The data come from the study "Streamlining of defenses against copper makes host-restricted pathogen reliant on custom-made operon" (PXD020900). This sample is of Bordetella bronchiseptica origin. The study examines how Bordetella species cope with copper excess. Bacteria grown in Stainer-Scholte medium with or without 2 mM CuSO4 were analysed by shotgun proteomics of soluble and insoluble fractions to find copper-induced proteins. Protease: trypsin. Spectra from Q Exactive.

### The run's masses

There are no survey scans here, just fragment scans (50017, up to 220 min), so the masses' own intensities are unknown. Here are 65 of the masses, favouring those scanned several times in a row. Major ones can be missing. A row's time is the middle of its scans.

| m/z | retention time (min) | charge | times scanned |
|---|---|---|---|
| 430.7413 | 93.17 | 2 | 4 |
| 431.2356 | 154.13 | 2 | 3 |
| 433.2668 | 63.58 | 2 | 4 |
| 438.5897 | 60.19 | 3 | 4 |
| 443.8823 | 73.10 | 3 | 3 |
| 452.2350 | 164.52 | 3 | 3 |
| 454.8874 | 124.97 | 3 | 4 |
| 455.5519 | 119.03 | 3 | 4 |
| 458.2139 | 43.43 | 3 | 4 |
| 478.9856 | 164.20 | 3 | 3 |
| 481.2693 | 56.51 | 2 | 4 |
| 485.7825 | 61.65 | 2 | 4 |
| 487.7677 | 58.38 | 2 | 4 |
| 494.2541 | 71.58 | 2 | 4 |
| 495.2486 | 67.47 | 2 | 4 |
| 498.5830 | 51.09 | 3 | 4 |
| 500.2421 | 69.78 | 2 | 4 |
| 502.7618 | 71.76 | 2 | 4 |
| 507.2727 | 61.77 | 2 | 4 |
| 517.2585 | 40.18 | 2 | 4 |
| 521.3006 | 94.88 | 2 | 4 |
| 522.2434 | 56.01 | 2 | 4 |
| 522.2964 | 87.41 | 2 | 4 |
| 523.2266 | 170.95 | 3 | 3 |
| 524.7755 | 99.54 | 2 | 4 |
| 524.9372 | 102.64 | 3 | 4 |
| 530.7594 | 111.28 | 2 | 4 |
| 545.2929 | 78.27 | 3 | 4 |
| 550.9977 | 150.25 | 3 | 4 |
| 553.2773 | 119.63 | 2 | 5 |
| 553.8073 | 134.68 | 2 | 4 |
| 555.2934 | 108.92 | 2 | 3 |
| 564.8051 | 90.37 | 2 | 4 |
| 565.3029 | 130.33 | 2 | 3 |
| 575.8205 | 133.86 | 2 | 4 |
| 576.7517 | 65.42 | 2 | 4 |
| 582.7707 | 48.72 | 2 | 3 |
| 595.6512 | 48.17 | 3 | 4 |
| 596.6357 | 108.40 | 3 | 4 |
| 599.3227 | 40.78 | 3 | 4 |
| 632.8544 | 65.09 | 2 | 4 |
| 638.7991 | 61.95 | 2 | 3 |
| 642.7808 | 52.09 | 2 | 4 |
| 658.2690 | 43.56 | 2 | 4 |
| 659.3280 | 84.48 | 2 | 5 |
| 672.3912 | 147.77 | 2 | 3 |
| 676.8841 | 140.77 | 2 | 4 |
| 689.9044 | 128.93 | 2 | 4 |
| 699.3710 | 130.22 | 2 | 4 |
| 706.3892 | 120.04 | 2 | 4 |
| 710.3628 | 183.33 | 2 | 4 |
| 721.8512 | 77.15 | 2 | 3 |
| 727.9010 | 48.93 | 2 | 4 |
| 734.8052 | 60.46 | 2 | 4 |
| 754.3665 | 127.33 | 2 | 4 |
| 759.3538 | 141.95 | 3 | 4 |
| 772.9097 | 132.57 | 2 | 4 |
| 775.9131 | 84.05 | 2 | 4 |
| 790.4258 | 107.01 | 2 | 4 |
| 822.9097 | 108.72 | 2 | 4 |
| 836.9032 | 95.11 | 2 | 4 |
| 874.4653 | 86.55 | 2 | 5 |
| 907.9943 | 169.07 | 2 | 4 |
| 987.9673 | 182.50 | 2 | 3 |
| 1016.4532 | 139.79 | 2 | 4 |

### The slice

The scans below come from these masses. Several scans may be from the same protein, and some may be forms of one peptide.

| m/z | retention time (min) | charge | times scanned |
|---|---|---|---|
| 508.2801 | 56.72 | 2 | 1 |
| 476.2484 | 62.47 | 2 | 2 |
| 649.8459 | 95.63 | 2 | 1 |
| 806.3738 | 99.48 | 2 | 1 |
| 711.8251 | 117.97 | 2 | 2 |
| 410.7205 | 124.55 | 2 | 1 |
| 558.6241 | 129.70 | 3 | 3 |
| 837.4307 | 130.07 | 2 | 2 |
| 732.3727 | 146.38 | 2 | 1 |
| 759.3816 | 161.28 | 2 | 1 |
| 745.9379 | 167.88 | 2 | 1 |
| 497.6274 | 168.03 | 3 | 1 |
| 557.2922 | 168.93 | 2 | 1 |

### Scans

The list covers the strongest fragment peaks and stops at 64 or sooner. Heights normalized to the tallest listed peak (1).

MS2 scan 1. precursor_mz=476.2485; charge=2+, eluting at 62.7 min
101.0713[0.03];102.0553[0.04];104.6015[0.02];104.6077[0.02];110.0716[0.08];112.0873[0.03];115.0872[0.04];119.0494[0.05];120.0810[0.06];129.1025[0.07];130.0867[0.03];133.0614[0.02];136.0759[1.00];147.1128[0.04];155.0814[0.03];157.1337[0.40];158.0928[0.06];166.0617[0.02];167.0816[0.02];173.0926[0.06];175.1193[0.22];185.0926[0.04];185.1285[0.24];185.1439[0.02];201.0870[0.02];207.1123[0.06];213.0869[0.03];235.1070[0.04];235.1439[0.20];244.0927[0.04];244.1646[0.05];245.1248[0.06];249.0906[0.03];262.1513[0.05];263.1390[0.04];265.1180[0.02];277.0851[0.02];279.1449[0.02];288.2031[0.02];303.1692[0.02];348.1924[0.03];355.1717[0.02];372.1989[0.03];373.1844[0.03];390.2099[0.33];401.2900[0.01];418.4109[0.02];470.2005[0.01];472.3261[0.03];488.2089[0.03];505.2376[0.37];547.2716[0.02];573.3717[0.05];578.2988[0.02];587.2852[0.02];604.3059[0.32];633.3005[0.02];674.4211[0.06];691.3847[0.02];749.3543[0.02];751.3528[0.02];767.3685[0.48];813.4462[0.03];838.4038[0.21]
Fragment ions: y1 +R at 175.1193, y2 +S at 262.1513, y3 +Q at 390.2099, y4 +D at 505.2376, y5 +V at 604.3059, y6 +Y at 767.3685, y7 +A at 838.4038, b2 +LA at 185.1285, b3 +Y at 348.1924, y1-NH3 at 158.0928, y2-NH3 at 245.1248, y3-H2O at 372.1989, y3-NH3 at 373.1844, y4-NH3 at 488.2089, y5-NH3 at 587.2852, y6-H2O at 749.3543, a2 at 157.1337, int. AY-CO at 207.1123, int. AY at 235.1070, int. YV-CO at 235.1439, int. DQ at 244.0927, int. YV at 263.1390, imm(Q) at 101.0713, imm(R-NH3) at 112.0873, imm(Y) at 136.0759
ID: LAYVDQSR
Conf.: near certain, 99%
Not ruled out: nothing close
Protein: Energy-dependent translational throttle protein EttA (ettA, A0ABR4RAQ5)

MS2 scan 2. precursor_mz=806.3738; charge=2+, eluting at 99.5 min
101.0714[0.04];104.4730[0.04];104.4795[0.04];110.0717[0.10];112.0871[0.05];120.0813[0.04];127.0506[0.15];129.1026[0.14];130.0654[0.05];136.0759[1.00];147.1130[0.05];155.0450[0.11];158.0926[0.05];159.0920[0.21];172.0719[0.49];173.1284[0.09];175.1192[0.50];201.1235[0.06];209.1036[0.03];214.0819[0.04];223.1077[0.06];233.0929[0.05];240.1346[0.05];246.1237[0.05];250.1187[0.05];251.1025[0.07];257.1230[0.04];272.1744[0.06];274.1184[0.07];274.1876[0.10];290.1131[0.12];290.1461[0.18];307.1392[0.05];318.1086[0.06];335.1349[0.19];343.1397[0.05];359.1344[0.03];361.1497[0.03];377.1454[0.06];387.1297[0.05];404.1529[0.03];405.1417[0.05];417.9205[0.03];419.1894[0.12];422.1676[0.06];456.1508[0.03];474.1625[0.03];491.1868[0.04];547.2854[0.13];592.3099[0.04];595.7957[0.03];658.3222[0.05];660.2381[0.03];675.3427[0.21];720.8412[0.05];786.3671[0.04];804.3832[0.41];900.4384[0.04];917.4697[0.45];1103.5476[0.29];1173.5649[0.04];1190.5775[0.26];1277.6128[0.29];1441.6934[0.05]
Fragment ions: y1 +R at 175.1192, y2 +D at 290.1461, y3 +E at 419.1894, y4 +K at 547.2854, y5 +Q at 675.3427, y6 +E at 804.3832, y7 +L at 917.4697, y8 +W at 1103.5476, y9 +S at 1190.5775, y9++ at 595.7957, y10 +S at 1277.6128, y11++ +Y at 720.8412, b2 +GN at 172.0719, b3 +Y at 335.1349, b4 +S at 422.1676, y1-NH3 at 158.0926, y5-NH3 at 658.3222, y6-H2O at 786.3671, y7-NH3 at 900.4384, y9-NH3 at 1173.5649, b2-NH3 at 155.0450, b3-NH3 at 318.1086, b4-H2O at 404.1529, b4-NH3 at 405.1417, b5-H2O at 491.1868, a3 at 307.1392, int. YS-CO at 223.1077, int. YS-H2O at 233.0929, int. SW-CO at 246.1237, int. YS at 251.1025, int. SW at 274.1184, int. SSW-H2O at 343.1397, int. SSW at 361.1497, imm(Q) at 101.0714, imm(R-NH3) at 112.0871, imm(Y) at 136.0759, imm(W) at 159.0920
ID: GNYSSWLEQKEDR
Conf.: near certain, 99%
Not ruled out: nothing close
Protein: Energy-dependent translational throttle protein EttA (ettA, A0ABR4RAQ5)

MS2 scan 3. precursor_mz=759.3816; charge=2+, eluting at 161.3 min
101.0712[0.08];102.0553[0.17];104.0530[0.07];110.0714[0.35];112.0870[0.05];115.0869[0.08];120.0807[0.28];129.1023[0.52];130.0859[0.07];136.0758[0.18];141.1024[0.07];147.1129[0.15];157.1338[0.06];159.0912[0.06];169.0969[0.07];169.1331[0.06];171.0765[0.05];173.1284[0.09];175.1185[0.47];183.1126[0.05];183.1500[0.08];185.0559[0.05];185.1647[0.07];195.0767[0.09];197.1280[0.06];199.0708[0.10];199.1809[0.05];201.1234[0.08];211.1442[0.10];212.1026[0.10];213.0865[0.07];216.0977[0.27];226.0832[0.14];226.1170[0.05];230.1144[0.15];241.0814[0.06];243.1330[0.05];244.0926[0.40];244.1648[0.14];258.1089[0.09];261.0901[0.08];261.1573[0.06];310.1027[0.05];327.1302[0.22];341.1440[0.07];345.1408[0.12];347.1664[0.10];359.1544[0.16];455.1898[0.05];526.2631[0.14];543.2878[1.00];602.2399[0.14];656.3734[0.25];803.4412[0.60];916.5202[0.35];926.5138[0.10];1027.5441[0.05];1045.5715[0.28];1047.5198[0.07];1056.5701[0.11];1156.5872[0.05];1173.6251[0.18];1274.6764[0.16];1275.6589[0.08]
Fragment ions: y1 +R at 175.1185, y3 +GD at 347.1664, y5 +PV at 543.2878, y6 +I at 656.3734, y7 +F at 803.4412, y8 +I at 916.5202, y9 +E at 1045.5715, y10 +Q at 1173.6251, y11 +T at 1274.6764, b2 +NE at 244.0926, b3 +T at 345.1408, b5 +QE at 602.2399, y5-NH3 at 526.2631, y9-H2O at 1027.5441, y10-NH3 at 1156.5872, b2-H2O at 226.0832, b3-H2O at 327.1302, b4-H2O at 455.1898, a2 at 216.0977, int. PV-CO at 169.1331, int. IP-CO at 183.1500, int. PV at 197.1280, int. IP at 211.1442, int. TQ-H2O at 212.1026, int. TQ at 230.1144, int. EI at 243.1330, int. QE at 258.1089, int. IF at 261.1573, int. ETQ-H2O at 341.1440, int. ETQ at 359.1544, imm(Q) at 101.0712, imm(E) at 102.0553, imm(R-NH3) at 112.0870, imm(F) at 120.0807
ID: NETQEIFIPVGDR
Conf.: near certain, 99%
Not ruled out: nothing close
Protein: Energy-dependent translational throttle protein EttA (ettA, A0ABR4RAQ5)

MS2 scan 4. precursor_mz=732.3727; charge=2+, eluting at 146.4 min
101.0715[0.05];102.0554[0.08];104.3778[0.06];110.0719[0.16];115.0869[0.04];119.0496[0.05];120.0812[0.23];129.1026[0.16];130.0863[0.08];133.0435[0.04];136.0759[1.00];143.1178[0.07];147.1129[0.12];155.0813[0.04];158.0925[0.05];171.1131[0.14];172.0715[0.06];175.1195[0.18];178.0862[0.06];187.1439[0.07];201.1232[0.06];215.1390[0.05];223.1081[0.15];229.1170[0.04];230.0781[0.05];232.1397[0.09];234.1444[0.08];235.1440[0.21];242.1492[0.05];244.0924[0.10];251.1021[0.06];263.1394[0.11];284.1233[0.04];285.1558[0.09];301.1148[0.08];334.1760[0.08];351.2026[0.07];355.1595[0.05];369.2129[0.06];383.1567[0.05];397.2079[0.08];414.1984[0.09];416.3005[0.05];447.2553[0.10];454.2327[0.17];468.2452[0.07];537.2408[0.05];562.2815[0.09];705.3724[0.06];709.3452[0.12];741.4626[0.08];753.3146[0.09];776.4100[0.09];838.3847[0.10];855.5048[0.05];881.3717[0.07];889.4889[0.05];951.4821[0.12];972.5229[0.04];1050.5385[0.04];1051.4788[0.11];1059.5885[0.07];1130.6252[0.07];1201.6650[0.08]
Fragment ions: y1 +K at 147.1129, y2 +S at 234.1444, y4 +NV at 447.2553, y5 +N[Deamidated] at 562.2815, y6 +F at 709.3452, y7 +E at 838.3847, y8 +I at 951.4821, y9 +V at 1050.5385, b2 +LG at 171.1131, b3 +N at 285.1558, b4 +E at 414.1984, y1-H2O at 129.1026, y1-NH3 at 130.0863, a2 at 143.1178, int. GNE at 301.1148, imm(E) at 102.0554, imm(F) at 120.0812
ID: LGNEVIEFN[Deamidated]NVSK
Conf.: very likely, 95%
Not ruled out: nothing close
Protein: Energy-dependent translational throttle protein EttA (ettA, A0ABR4RAQ5)

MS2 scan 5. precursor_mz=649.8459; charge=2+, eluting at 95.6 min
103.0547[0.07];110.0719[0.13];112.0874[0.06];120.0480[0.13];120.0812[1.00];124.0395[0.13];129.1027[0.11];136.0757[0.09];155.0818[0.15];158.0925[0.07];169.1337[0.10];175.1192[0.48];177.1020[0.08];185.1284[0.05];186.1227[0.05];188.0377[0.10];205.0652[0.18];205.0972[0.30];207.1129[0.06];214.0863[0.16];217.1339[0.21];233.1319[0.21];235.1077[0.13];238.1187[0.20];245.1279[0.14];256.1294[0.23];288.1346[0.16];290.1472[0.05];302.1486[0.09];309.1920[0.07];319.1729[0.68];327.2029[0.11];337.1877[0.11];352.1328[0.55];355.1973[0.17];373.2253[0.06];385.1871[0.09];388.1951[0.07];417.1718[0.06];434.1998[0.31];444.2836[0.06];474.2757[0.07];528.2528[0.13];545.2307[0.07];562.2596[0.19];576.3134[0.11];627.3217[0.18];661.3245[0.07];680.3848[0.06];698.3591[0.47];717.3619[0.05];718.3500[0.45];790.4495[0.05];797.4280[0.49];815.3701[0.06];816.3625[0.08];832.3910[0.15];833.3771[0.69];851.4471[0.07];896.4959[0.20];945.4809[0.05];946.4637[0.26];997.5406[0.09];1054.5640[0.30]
Fragment ions: y1 +R at 175.1192, y2 +D at 290.1472, y4 +TH at 528.2528, y5 +V at 627.3217, y6 +A at 698.3591, y7 +V at 797.4280, y8 +V at 896.4959, y9 +T at 997.5406, y10 +G at 1054.5640, y11++ +P at 576.3134, b2 +FP at 245.1279, b3 +G at 302.1486, y1-NH3 at 158.0925, b4-H2O at 385.1871, a2 at 217.1339, int. PGT-H2O at 238.1187, int. PGT at 256.1294, int. PGTV at 355.1973, imm(H) at 110.0719, imm(R-NH3) at 112.0874, imm(F) at 120.0812
ID: FPGTVVAVTHDR
Conf.: near certain, 99%
Not ruled out: nothing close
Protein: Energy-dependent translational throttle protein EttA (ettA, A0ABR4RAQ5)

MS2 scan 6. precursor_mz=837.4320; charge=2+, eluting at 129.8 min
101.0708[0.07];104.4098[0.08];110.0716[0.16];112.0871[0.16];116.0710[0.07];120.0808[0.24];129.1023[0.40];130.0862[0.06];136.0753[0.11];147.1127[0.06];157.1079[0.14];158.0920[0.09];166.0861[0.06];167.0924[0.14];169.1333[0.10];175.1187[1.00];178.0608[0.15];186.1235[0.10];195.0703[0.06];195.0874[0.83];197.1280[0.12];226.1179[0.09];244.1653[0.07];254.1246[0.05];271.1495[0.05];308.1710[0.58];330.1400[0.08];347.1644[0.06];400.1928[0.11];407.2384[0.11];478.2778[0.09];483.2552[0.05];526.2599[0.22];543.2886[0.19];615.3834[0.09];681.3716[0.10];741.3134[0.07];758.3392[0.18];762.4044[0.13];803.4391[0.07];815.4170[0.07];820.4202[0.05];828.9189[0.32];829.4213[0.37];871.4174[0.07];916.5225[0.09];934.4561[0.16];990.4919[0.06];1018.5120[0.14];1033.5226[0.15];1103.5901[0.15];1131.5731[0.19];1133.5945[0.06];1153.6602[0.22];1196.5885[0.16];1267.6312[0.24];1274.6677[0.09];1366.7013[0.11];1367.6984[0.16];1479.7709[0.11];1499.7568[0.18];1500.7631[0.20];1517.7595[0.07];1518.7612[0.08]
Compared with scan 3, the neutral mass is about 156.10 Da heavier. Shared peaks include that scan's y1, y3, y5, y7, y8 and y11. Moved by the same mass: scan 3's b2 to 400.1928 (b3 here), b5 to 758.3392 (b6 here).
Fragment ions: y1 +R at 175.1187, y3 +GD at 347.1644, y5 +PV at 543.2886, y7 +FI at 803.4391, y8 +I at 916.5225, y11 +TQE at 1274.6677, y13 +NE at 1517.7595, b2 +RN at 271.1495, b3 +E at 400.1928, b6 +TQE at 758.3392, b7 +I at 871.4174, b9 +FI at 1131.5731, b13 at 1499.7568, y1-H2O at 157.1079, y1-NH3 at 158.0920, y3-NH3 at 330.1400, y5-NH3 at 526.2599, b2-NH3 at 254.1246, b6-NH3 at 741.3134, b12-H2O at 1366.7013, b12-NH3 at 1367.6984, precursor-NH3++ at 828.9189, imm(Q) at 101.0708, imm(R-NH3) at 112.0871, imm(F) at 120.0808, precursor-NH3++ iso1 at 829.4213, b13 iso1 at 1500.7631, y13 iso1 at 1518.7612
ID: RNETQEIFIPVGDR
Conf.: near certain, 99%
Not ruled out: nothing close
Protein: Energy-dependent translational throttle protein EttA (ettA, A0ABR4RAQ5)
Probable co-eluting peptide: GHLVAYVGDVVGTGSSR, 2+, precursor 837.43. Ions: b2 at 195.0874, b3 at 308.1710, b4 at 407.2384, b5 at 478.2778, y8 at 762.4044, y10 at 934.4561, y11 at 1033.5226, y12 at 1196.5885, y13 at 1267.6312, y15 at 1479.7709

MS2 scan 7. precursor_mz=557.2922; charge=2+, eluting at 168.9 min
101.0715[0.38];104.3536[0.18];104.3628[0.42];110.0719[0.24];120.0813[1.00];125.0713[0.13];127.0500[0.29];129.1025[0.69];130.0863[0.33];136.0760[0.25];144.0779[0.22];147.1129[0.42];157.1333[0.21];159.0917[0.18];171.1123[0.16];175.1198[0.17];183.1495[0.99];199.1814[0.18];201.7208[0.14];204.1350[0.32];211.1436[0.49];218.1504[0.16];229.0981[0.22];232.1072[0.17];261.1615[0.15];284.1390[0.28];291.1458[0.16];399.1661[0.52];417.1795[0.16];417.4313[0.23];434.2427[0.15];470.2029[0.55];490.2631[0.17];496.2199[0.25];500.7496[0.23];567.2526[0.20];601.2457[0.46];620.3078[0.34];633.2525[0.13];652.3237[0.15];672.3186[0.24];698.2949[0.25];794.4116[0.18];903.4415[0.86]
Fragment ions: y1 +K at 147.1129, y2 +G at 204.1350, y4 +MV at 434.2427, y6 +DA at 620.3078, y8 +PW at 903.4415, y9++ +P at 500.7496, b2 +LP at 211.1436, y1-H2O at 129.1025, y1-NH3 at 130.0863, a2 at 183.1495, int. PWD at 399.1661, int. DAMV at 417.1795, int. PWDA at 470.2029, int. PPWD at 496.2199, int. PPWDA at 567.2526, int. PWDAM at 601.2457, int. PPWDAM at 698.2949, imm(W) at 159.0917
ID: LPPWDAMVGK
Conf.: near certain, 99%
Not ruled out: nothing close
Protein: Energy-dependent translational throttle protein EttA (ettA, A0ABR4RAQ5)

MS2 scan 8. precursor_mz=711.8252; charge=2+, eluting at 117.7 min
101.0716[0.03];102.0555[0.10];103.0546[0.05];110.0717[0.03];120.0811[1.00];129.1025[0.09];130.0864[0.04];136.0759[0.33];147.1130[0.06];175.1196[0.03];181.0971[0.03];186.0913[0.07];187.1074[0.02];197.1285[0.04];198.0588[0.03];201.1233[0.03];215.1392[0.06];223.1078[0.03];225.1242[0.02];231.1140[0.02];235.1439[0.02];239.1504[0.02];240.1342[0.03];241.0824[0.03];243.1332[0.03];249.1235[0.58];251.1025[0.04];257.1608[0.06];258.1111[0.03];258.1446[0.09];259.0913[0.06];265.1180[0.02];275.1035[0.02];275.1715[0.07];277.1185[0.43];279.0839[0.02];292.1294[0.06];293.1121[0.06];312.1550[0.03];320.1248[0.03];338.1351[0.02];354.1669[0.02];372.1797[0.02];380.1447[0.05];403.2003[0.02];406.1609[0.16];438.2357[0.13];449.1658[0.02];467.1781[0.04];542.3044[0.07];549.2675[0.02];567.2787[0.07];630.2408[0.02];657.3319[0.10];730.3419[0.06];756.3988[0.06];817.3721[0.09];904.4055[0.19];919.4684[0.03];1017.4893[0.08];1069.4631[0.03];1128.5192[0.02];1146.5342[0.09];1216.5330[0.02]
Fragment ions: y1 +K at 147.1130, y2 +Q at 275.1715, y3 +Y at 438.2357, y4 +E at 567.2787, y5 +Y at 730.3419, y6 +S at 817.3721, y7 +S at 904.4055, y8 +L at 1017.4893, y9 +E at 1146.5342, b2 +FE at 277.1185, b3 +E at 406.1609, y1-H2O at 129.1025, y1-NH3 at 130.0864, y2-H2O at 257.1608, y2-NH3 at 258.1446, y4-H2O at 549.2675, y9-H2O at 1128.5192, a2 at 249.1235, int. LS at 201.1233, int. EL-CO at 215.1392, int. SY-CO at 223.1078, int. EL-H2O at 225.1242, int. EE-H2O at 241.0824, int. EL at 243.1332, int. SY at 251.1025, int. EE at 259.0913, int. YE-CO at 265.1180, int. YE-H2O at 275.1035, int. YQ at 292.1294, int. YE at 293.1121, int. SSY-H2O at 320.1248, int. SSY at 338.1351, int. EEL-H2O at 354.1669, int. EEL at 372.1797, int. SYE at 380.1447, int. SSYE at 467.1781, imm(Q) at 101.0716, imm(E) at 102.0555, imm(F) at 120.0811, imm(Y) at 136.0759
ID: FEELSSYEYQK
Conf.: near certain, 99%
Not ruled out: nothing close
Protein: Energy-dependent translational throttle protein EttA (ettA, A0ABR4RAQ5)

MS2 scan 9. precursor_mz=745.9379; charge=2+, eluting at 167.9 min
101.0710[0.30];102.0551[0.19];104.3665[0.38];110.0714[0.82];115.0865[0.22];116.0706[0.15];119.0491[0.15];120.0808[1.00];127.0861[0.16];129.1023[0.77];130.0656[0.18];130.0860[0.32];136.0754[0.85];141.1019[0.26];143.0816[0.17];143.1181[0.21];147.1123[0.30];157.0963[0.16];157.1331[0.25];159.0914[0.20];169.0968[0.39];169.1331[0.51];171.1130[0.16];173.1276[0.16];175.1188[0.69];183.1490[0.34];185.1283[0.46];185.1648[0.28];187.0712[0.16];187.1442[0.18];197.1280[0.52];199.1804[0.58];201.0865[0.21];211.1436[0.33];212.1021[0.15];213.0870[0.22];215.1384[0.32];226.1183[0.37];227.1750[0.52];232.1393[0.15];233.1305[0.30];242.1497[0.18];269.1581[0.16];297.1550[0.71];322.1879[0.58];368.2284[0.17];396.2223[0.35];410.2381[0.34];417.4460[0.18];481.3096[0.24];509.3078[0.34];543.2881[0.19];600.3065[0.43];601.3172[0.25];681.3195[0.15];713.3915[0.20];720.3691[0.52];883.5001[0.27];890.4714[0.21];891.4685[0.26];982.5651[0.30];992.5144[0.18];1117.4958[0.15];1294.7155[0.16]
Fragment ions: y1 +K at 147.1123, y6 at 543.2881, y7 +G at 600.3065, y8 +I at 713.3915, y10 +GI at 883.5001, y11 +V at 982.5651, b2 +VP at 197.1280, b5 +AGA at 396.2223, b6 +I at 509.3078, y1-H2O at 129.1023, y1-NH3 at 130.0860, a2 at 169.1331, a5 at 368.2284, a6 at 481.3096
ID: VPAGAIVGIIGPNGAGK
Conf.: near certain, 99%
Not ruled out: nothing close
Protein: Energy-dependent translational throttle protein EttA (ettA, A0ABR4RAQ5)

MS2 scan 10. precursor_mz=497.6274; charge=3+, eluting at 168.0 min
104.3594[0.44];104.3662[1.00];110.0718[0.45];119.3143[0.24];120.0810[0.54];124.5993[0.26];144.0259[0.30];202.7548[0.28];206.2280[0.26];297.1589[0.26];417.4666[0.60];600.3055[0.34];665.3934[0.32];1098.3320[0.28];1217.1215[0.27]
Fragment ions: y7 at 600.3055, b8 at 665.3934
ID: VPAGAIVGIIGPNGAGK
Conf.: toss-up, 60%
Not ruled out: nothing close
Protein: Energy-dependent translational throttle protein EttA (ettA, A0ABR4RAQ5), if the peptide is right

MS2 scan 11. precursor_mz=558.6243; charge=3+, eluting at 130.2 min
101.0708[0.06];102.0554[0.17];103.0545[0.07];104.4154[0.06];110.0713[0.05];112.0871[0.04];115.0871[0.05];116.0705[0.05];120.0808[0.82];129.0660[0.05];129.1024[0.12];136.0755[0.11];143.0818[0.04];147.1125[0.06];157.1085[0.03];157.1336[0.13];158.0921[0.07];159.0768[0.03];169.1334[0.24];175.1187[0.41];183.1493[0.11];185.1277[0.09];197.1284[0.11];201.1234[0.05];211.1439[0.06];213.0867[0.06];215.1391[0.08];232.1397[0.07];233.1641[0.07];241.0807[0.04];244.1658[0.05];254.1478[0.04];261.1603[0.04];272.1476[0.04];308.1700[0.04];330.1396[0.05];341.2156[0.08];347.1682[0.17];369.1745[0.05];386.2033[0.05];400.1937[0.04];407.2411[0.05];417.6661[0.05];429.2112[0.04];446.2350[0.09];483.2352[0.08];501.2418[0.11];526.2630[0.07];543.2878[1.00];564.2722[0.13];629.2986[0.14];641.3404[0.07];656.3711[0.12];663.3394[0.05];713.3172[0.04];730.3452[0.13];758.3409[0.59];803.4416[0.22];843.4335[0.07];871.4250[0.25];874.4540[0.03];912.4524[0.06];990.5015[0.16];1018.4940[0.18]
The same neutral mass as scan 6, in a different charge state and at about the same time. Recurring here: scan 6's b3, b6, b7, y1, y3, y5 and y7.
Fragment ions: y1 +R at 175.1187, y3 +GD at 347.1682, y4 +V at 446.2350, y5 +P at 543.2878, y5++ at 272.1476, y6 +I at 656.3711, y7 +F at 803.4416, b3 +RNE at 400.1937, b4 +T at 501.2418, b5 +Q at 629.2986, b6 +E at 758.3409, b7 +I at 871.4250, b8 +F at 1018.4940, y1-H2O at 157.1085, y1-NH3 at 158.0921, y3-NH3 at 330.1396, y4-NH3 at 429.2112, y5-NH3 at 526.2630, b4-H2O at 483.2352, a6 at 730.3452, a7 at 843.4335, a8 at 990.5015, int. PV-CO at 169.1334, int. IP-CO at 183.1493, int. PV at 197.1284, int. IP at 211.1439, int. IF-CO at 233.1641, int. PVG at 254.1478, int. IF at 261.1603, int. PVGD at 369.1745, imm(Q) at 101.0708, imm(E) at 102.0554, imm(R-NH3) at 112.0871, imm(F) at 120.0808
ID: RNETQEIFIPVGDR
Conf.: near certain, 99%
Not ruled out: nothing close
Protein: Energy-dependent translational throttle protein EttA (ettA, A0ABR4RAQ5)
Probable co-eluting peptide: GHLVAYVGDVVGTGSSR, 3+, precursor 558.62. Ions: b3 at 308.1700, b4 at 407.2411, y6 at 564.2722, b6 at 641.3404, y7 at 663.3394, b9 at 912.4524

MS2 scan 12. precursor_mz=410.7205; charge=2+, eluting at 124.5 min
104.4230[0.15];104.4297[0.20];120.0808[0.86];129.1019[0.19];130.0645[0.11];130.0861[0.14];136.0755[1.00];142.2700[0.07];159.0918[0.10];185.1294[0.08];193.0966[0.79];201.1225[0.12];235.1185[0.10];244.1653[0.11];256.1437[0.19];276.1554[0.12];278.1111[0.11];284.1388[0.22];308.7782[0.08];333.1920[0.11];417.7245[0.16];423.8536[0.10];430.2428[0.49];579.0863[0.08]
Fragment ions: y2 +WK at 333.1920, y3 +P at 430.2428, b3 +GYG at 278.1111, y1-H2O at 129.1019, y1-NH3 at 130.0861, a2 at 193.0966, int. PW-CO at 256.1437, int. PW at 284.1388, imm(Y) at 136.0755, imm(W) at 159.0918
ID: GYGIPWK
Conf.: very likely, 90%
Not ruled out: nothing close
Protein: Energy-dependent translational throttle protein EttA (ettA, A0ABR4RAQ5)

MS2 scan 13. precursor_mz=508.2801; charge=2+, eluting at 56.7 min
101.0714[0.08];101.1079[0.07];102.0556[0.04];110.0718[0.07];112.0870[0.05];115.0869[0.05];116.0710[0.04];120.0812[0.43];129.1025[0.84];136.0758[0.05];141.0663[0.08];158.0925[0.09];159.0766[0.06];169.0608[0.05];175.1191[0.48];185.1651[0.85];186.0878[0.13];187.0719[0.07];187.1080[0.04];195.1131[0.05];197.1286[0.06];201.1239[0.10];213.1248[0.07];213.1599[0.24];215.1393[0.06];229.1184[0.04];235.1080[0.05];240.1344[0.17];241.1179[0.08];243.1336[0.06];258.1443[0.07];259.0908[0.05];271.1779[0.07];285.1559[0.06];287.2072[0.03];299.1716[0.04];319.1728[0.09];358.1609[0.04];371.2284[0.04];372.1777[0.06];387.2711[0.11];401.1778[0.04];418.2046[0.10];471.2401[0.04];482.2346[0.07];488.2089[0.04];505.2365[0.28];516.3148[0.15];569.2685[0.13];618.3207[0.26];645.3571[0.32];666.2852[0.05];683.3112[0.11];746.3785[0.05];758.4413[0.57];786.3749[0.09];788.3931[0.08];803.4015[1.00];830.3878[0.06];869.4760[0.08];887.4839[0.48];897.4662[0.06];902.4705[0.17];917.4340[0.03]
Fragment ions: y1 +R at 175.1191, y4 +GGE at 418.2046, y5 +S at 505.2365, y6 +L at 618.3207, y7 +Q at 746.3785, y8 +G at 803.4015, y9 +V at 902.4705, b2 +IV at 213.1599, y1-NH3 at 158.0925, y4-NH3 at 401.1778, y5-NH3 at 488.2089, y8-NH3 at 786.3749, a2 at 185.1651, int. VGQ at 285.1559, int. GQL at 299.1716, imm(Q) at 101.0714, imm(E) at 102.0556, imm(R-NH3) at 112.0870
ID: IVGQLSGGER
Conf.: near certain, 99%
Not ruled out: nothing close
Protein: Energy-dependent translational throttle protein EttA (ettA, A0ABR4RAQ5)
Probable co-eluting peptide: KEIEEVIR, 2+, precursor 508.29. Ions: b2 at 258.1443, b3 at 371.2284, y3 at 387.2711, y4 at 516.3148, y5 at 645.3571, y6 at 758.4413, y7 at 887.4839

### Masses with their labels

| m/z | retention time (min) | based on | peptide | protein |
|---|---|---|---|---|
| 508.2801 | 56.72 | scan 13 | IVGQLSGGER | ettA |
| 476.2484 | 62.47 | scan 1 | LAYVDQSR | ettA |
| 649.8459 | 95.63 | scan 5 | FPGTVVAVTHDR | ettA |
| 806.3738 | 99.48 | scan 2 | GNYSSWLEQKEDR | ettA |
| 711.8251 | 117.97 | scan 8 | FEELSSYEYQK | ettA |
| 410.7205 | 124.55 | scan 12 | GYGIPWK | ettA |
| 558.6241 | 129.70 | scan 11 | RNETQEIFIPVGDR | ettA |
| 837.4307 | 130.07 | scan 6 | RNETQEIFIPVGDR | ettA |
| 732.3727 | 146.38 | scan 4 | LGNEVIEFN[Deamidated]NVSK | ettA |
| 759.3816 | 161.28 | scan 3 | NETQEIFIPVGDR | ettA |
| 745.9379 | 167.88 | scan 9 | VPAGAIVGIIGPNGAGK | ettA |
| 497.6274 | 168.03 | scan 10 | VPAGAIVGIIGPNGAGK (uncertain) | ettA, if the peptide is right |
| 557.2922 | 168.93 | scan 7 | LPPWDAMVGK | ettA |

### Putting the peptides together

- Scans 1, 2, 3, 4, 5, 6, 7, 8, 9, 11, 12 and 13: 11 peptides of Energy-dependent translational throttle protein EttA (ettA, A0ABR4RAQ5). These scans cover residues 156-165, 211-222, 238-257, 297-334, 349-365, 391-398 and 444-453 of its 557 residues. Scan 10 may belong here too.